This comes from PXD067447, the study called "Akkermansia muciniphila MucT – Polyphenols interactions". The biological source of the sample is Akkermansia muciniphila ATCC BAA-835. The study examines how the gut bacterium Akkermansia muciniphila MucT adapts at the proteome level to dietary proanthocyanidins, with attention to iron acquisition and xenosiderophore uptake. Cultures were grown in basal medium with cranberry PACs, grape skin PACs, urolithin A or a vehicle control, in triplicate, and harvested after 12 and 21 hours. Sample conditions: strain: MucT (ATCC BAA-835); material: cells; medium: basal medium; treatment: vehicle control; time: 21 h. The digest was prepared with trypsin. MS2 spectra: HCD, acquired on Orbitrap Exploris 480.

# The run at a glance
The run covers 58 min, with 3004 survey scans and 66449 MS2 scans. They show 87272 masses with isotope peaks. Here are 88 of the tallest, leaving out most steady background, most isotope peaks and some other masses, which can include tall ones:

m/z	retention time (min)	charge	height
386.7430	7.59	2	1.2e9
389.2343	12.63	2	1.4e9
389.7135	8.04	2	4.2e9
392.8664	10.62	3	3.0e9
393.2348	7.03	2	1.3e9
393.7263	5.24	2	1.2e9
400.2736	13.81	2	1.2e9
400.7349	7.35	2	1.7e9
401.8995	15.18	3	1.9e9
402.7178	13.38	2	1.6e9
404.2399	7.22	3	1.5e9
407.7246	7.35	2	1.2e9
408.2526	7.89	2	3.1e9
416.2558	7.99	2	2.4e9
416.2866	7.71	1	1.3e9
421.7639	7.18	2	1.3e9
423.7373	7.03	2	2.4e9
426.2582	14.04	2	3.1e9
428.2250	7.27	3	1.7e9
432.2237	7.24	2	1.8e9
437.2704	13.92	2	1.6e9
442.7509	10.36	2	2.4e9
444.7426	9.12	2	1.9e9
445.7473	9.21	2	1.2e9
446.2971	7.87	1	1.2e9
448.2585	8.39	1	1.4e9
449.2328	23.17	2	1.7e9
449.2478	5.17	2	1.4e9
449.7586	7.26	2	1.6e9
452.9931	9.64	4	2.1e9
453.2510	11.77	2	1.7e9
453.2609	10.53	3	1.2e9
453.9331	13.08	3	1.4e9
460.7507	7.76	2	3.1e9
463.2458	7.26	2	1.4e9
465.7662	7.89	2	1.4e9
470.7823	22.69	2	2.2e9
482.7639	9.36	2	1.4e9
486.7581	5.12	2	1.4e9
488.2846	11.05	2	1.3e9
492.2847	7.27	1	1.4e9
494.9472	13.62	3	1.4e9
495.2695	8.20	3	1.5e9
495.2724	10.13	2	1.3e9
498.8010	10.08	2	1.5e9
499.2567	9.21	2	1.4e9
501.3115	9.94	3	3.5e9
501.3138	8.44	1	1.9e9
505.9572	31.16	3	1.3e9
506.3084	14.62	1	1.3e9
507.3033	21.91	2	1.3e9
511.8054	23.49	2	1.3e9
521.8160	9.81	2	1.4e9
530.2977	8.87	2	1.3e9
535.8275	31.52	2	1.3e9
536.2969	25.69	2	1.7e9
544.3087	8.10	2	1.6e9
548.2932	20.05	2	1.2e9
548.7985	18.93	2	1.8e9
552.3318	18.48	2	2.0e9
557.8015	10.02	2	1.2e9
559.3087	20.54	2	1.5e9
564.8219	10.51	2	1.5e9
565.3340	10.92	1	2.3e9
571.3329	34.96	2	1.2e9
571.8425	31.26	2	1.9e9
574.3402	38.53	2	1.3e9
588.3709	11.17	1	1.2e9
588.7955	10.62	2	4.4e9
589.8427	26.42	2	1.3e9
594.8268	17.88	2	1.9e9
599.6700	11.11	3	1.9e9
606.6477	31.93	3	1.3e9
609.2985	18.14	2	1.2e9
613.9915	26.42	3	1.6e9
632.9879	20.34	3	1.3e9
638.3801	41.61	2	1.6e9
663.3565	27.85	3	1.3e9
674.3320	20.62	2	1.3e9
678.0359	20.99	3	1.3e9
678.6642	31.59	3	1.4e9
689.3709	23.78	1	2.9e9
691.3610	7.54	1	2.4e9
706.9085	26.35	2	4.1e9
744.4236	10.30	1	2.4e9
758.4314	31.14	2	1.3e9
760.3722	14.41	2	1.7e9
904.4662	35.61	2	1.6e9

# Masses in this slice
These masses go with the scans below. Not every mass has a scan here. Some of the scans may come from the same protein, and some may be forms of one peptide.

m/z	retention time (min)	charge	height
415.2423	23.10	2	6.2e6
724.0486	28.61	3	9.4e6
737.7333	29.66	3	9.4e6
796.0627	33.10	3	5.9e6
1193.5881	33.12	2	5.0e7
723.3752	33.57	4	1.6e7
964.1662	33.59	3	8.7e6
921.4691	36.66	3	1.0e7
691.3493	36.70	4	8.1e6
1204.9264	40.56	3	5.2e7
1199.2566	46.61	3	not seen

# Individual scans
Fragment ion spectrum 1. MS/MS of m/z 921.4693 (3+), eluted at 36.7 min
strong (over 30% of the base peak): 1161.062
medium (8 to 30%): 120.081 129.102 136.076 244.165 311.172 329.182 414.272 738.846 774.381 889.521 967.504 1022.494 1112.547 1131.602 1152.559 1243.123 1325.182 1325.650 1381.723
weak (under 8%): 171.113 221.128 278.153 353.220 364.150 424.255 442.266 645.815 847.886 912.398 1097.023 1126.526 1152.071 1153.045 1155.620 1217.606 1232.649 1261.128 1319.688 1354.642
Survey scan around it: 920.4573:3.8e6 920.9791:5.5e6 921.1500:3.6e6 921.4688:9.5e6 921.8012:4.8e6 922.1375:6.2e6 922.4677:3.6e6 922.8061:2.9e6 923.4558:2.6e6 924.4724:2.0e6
Peaks accounted for: 120.081: Imm-F, 129.102: y1-H2O, 171.113: b2, 278.153: y2, 311.172: b4-H2O, 329.182: b4, 364.150: TFD internal, 414.272: a5, 424.255: b5-H2O, 442.266: b5, 967.504: y8, 1112.547: y19++, 1152.071: y20-H2O++, 1152.559: y20-NH3++, 1161.062: y20++, 1217.606: y21++, 1243.123: b23++, 1261.128: y22++
Putative peptide: IGASLPPSMEDRVVDIDLRGTFDMK, probability 0.90

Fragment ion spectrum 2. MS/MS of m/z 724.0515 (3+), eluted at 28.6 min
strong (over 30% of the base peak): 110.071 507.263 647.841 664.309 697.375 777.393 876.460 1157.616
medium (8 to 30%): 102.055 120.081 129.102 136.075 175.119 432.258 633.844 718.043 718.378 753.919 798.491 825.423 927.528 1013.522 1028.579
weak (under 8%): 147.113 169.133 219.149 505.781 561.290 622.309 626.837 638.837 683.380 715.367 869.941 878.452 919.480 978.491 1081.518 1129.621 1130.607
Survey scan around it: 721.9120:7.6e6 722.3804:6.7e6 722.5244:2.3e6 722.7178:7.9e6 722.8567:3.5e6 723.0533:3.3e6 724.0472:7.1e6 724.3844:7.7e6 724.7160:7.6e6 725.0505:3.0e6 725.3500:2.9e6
Peaks accounted for: 102.055: Imm-E, 110.071: Imm-H, 175.119: y1, 432.258: y4, 505.781: b10-H2O++, 507.263: y9++, 622.309: y11++, 638.837: b12-H2O++, 647.841: b12++, 664.309: y6, 697.375: b13++, 718.043: precursor-H2O+++, 718.378: precursor-NH3+++, 753.919: b14++, 777.393: y7, 798.491: b8, 869.941: b16++, 876.460: y8, 919.480: b17++, 927.528: b9, 1013.522: y9, 1028.579: b10, 1129.621: a11, 1157.616: b11
Putative peptide: IVRGLTSAETEHVLCEVSAR, probability 0.99

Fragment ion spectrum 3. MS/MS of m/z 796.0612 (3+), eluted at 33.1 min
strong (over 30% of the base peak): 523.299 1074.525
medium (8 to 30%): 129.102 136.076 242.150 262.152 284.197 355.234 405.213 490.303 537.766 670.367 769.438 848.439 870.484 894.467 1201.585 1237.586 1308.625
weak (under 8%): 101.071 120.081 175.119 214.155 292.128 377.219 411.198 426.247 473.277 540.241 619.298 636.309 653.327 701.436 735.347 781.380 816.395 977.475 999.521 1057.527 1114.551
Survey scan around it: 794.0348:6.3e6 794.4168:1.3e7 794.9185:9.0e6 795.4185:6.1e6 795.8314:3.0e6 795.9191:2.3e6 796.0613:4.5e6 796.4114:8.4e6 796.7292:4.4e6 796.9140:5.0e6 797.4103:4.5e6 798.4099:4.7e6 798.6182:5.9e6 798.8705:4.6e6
Peaks accounted for: 101.071: a1, 120.081: Imm-F, 136.076: Imm-Y, 175.119: y1, 214.155: a2, 242.150: b2, 262.152: y5++, 292.128: YQ internal, 405.213: LYQ internal, 411.198: PGQQ internal, 426.247: y4, 523.299: y5, 540.241: PGQQE internal, 653.327: PGQQEL internal, 670.367: y6, 769.438: y7, 781.380: b7, 870.484: y8, 894.467: b8, 999.521: y9, 1057.527: b9, 1114.551: y10, 1201.585: y11
Putative peptide: QLPGQQELYQSDETVFPGPPR, probability 0.98

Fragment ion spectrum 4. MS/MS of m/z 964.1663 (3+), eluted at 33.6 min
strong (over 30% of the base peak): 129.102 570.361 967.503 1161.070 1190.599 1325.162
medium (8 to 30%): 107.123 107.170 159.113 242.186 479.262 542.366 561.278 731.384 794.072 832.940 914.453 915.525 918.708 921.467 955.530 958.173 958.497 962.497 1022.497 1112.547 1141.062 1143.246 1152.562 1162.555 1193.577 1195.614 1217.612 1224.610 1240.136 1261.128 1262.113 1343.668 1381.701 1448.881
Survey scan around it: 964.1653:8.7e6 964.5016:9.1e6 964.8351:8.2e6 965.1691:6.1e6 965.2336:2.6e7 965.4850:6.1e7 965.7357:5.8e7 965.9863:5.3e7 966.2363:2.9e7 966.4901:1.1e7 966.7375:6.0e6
Compared with scan 1, this peptide measures about 128.09 Da heavier. Recurring here: that scan's y8, y19++, y20++, y21++ and y22++. Moved by the same mass: that scan's b5 to 570.361 (b6 here).
Peaks accounted for: 129.102: y1-H2O, 242.186: b2, 542.366: a6, 570.361: b6, 832.940: y14++, 921.467: y25+++, 958.173: precursor-H2O+++, 958.497: precursor-NH3+++, 962.497: b18++, 967.503: y8, 1112.547: y19++, 1152.562: y20-NH3++, 1161.070: y20++, 1195.614: y10, 1217.612: y21++, 1261.128: y22++, 1325.162: y24++, 1381.701: y25++
Putative peptide: KIGASLPPSMEDRVVDIDLRGTFDMK, probability 0.90

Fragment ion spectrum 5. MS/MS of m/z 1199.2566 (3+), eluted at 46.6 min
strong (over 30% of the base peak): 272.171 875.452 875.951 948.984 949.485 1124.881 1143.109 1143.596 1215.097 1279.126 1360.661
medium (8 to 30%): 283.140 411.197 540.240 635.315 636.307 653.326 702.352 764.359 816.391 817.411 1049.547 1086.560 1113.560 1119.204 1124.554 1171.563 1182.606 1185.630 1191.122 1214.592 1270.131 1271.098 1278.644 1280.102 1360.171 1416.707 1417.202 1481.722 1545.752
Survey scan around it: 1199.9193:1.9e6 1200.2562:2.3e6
Peaks accounted for: 272.171: y2, 283.140: PGQ internal, 411.197: PGQQ internal, 540.240: PGQQE internal, 635.315: b6, 653.326: PGQQEL internal, 764.359: b7, 817.411: y7, 875.452: y15++, 875.951: y15++ isotope, 948.984: y16++, 949.485: y16++ isotope, 1113.560: y19++, 1124.554: y29+++, 1214.592: y21++, 1215.097: y21++ isotope, 1270.131: y22-NH3++, 1278.644: y22++, 1360.171: y23++, 1416.707: y24++, 1417.202: y24++ isotope, 1481.722: y12-NH3
Putative peptide: (pyro)-QLPGQQELYQSDETVFPGPPRWLESTEVEPR, probability 0.90

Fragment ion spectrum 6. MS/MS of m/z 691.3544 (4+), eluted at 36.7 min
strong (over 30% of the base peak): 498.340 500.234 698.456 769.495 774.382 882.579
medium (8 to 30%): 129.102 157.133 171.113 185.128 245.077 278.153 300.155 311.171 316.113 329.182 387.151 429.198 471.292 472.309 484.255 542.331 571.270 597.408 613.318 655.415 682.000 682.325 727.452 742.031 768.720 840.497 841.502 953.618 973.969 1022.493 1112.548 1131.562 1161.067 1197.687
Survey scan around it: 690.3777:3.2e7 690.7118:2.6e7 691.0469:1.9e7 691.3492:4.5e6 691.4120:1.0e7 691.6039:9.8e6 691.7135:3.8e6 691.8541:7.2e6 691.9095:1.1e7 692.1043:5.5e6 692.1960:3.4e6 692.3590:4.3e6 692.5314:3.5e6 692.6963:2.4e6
The same neutral mass as scan 1, at another charge and at about the same time. Recurring here: scan 1's b2, b4, y2, y19++ and y20++.
Peaks accounted for: 129.102: y1-H2O, 171.113: b2, 278.153: y2, 311.171: b4-H2O, 329.182: b4, 484.255: y8++, 742.031: y19+++, 774.382: y20+++, 1112.548: y19++, 1161.067: y20++
Putative peptide: IGASLPPSMEDRVVDIDLRGTFDMK, probability 0.90
Probable co-eluting peptide: ALDEALATVPLIR (2+, m/z 691.41): 185.128: b2, 300.155: b3, 429.198: b4, 498.340: y4, 500.234: b5, 597.408: y5, 613.318: b6, 698.456: y6, 769.495: y7, 882.579: y8, 953.618: y9, 1197.687: y11

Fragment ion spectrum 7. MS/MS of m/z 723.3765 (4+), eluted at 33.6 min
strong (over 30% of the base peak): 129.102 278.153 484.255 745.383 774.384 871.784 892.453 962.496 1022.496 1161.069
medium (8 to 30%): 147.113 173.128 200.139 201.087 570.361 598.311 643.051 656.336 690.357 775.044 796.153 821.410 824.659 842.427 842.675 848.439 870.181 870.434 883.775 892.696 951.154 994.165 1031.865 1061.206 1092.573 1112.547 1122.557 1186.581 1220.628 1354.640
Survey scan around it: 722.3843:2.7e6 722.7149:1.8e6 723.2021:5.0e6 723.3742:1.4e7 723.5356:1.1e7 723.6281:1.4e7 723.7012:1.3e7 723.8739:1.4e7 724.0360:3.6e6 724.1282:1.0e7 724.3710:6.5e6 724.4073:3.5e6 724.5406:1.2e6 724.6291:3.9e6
The same neutral mass as scan 4, in a different charge state and at about the same time. Shared peaks include scan 4's b6, b18++, y19++ and y20++.
Peaks accounted for: 129.102: y1-H2O, 147.113: y1, 278.153: y2, 484.255: y8++, 570.361: b6, 598.311: y10++, 774.384: y20+++, 848.439: b16++, 871.784: b24+++, 883.775: y24+++, 962.496: b18++, 1112.547: y19++, 1161.069: y20++
Putative peptide: KIGASLPPSMEDRVVDIDLRGTFDMK, probability 0.90
Probable co-eluting peptide: LLGATVFPIESGSR (2+, m/z 723.91): 745.383: y7, 892.453: y8, 1092.573: y10, 1220.628: y12

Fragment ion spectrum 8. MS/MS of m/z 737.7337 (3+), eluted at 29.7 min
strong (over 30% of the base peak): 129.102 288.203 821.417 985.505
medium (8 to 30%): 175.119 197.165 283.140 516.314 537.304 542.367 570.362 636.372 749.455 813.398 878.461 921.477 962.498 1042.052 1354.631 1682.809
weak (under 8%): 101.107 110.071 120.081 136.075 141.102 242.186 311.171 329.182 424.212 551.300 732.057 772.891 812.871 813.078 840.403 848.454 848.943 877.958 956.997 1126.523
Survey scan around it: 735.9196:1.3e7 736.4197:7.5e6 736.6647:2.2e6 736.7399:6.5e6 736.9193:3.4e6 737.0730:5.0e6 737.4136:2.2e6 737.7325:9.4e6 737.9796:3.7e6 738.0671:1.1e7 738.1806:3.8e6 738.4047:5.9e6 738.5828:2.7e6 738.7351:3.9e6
Compared with scan 7, the neutral mass is about 679.30 Da lighter. Recurring here: scan 7's b6 and b18++. Moved by the same mass, divided by the ion's charge: that scan's y19++ to 772.891 (y13++ here), y20++ to 821.417 (y14++ here).
Peaks accounted for: 101.107: a1, 141.102: b3-H2O++, 175.119: y1, 242.186: b2, 288.203: y2, 329.182: IGAS internal, 516.314: y4, 542.367: a6, 570.362: b6, 732.057: precursor-NH3+++, 772.891: y13++, 821.417: y14++, 877.958: y15++, 878.461: y15++ isotope, 921.477: y16++, 956.997: y17++, 962.498: b18++, 985.505: y18++, 1042.052: y19++
Putative peptide: KIGASLPPSMEDRVVDIDLR, probability 0.99

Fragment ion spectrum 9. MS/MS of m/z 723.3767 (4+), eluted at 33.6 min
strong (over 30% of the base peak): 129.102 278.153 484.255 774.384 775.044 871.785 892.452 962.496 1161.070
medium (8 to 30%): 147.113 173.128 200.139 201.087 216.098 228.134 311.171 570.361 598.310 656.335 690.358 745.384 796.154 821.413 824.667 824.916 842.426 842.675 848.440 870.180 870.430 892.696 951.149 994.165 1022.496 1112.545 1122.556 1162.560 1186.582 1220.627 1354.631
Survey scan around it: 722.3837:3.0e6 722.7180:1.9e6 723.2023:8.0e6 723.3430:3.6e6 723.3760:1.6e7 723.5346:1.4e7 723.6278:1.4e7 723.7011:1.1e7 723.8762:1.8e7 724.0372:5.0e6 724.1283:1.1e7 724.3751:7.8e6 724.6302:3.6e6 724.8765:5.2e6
Same neutral mass as scan 4, in a different charge state and at about the same time. Recurring here: that scan's b6, b18++, y19++ and y20++.
Peaks accounted for: 129.102: y1-H2O, 147.113: y1, 216.098: GAS internal, 278.153: y2, 484.255: y8++, 570.361: b6, 598.310: y10++, 774.384: y20+++, 848.440: b16++, 871.785: b24+++, 962.496: b18++, 1112.545: y19++, 1161.070: y20++
Putative peptide: KIGASLPPSMEDRVVDIDLRGTFDMK, probability 0.60

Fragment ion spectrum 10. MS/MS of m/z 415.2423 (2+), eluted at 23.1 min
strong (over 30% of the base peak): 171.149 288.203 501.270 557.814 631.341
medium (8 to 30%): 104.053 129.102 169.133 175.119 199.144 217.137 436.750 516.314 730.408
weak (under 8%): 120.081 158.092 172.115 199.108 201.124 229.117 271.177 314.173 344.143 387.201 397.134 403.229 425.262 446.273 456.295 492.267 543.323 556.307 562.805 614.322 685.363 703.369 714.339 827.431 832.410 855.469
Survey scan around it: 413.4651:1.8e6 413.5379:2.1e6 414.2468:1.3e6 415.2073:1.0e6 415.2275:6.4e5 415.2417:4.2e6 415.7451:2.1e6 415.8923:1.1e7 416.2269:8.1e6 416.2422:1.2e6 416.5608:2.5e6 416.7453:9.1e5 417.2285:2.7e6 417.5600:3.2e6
Relative to scan 8, this peptide measures about 1381.71 Da lighter. Recurring here: scan 8's y1, y2 and y4.
Peaks accounted for: 158.092: y1-NH3, 171.149: a2, 175.119: y1, 199.144: b2, 201.124: DI-CO internal, 229.117: DI internal, 271.177: y2-NH3, 288.203: y2, 314.173: b3, 344.143: DID internal, 403.229: y3, 516.314: y4, 631.341: y5, 730.408: y6
Putative peptide: VVDIDLR, probability 0.99

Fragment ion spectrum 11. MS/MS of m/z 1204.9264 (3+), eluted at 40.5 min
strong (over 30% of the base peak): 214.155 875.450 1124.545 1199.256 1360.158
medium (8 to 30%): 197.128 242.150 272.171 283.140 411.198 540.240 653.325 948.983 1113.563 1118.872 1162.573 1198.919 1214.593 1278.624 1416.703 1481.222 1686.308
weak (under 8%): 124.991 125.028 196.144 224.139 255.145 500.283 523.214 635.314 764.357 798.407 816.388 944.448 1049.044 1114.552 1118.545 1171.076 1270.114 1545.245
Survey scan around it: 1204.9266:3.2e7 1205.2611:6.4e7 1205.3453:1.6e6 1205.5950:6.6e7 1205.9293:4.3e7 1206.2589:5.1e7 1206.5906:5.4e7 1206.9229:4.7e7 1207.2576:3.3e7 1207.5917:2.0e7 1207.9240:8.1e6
Against scan 5, this peptide measures about 17.01 Da heavier. Shared peaks include scan 5's y15++, y16++, y19++, y21++, y22++, y23++, y24++ and y29+++.
Peaks accounted for: 214.155: a2, 224.139: b2-H2O, 242.150: b2, 255.145: y2-NH3, 272.171: y2, 283.140: PGQ internal, 411.198: PGQQ internal, 500.283: y4, 540.240: PGQQE internal, 635.314: b6-NH3, 653.325: PGQQEL internal, 764.357: b7-NH3, 798.407: y13++, 875.450: y15++, 948.983: y16++, 1049.044: y18++, 1113.563: y19++, 1124.545: y29+++, 1162.573: y20-NH3++, 1171.076: y20++, 1198.919: precursor-H2O+++, 1199.256: precursor-NH3+++, 1214.593: y21++, 1270.114: y22-NH3++, 1278.624: y22++, 1360.158: y23++, 1416.703: y24++, 1481.222: y25++, 1545.245: y26++, 1686.308: y29++
Putative peptide: QLPGQQELYQSDETVFPGPPRWLESTEVEPR, probability 0.99

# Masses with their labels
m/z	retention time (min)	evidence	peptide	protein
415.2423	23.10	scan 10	VVDIDLR	Non-specific serine/threonine protein kinase (B2UMN1)
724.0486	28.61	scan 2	IVRGLTSAETEHVLCEVSAR	Non-specific serine/threonine protein kinase (B2UMN1)
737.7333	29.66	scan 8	KIGASLPPSMEDRVVDIDLR	Non-specific serine/threonine protein kinase (B2UMN1)
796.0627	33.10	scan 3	QLPGQQELYQSDETVFPGPPR	Non-specific serine/threonine protein kinase (B2UMN1)
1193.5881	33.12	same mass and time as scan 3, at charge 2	QLPGQQELYQSDETVFPGPPR	Non-specific serine/threonine protein kinase (B2UMN1)
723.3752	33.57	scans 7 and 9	KIGASLPPSMEDRVVDIDLRGTFDMK	Non-specific serine/threonine protein kinase (B2UMN1)
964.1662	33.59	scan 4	KIGASLPPSMEDRVVDIDLRGTFDMK	Non-specific serine/threonine protein kinase (B2UMN1)
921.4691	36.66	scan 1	IGASLPPSMEDRVVDIDLRGTFDMK	Non-specific serine/threonine protein kinase (B2UMN1)
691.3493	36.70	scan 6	IGASLPPSMEDRVVDIDLRGTFDMK	Non-specific serine/threonine protein kinase (B2UMN1)
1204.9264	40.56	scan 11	QLPGQQELYQSDETVFPGPPRWLESTEVEPR	Non-specific serine/threonine protein kinase (B2UMN1)
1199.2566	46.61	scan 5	(pyro)-QLPGQQELYQSDETVFPGPPRWLESTEVEPR	Non-specific serine/threonine protein kinase (B2UMN1)

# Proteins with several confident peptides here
- Scans 1, 2, 3, 4, 5, 6, 7, 8, 10 and 11: 7 peptides of Non-specific serine/threonine protein kinase (Amuc_1769, B2UMN1). These scans cover residues 381-411 and 430-475 of its 1171 residues. Scan 9 may belong here too.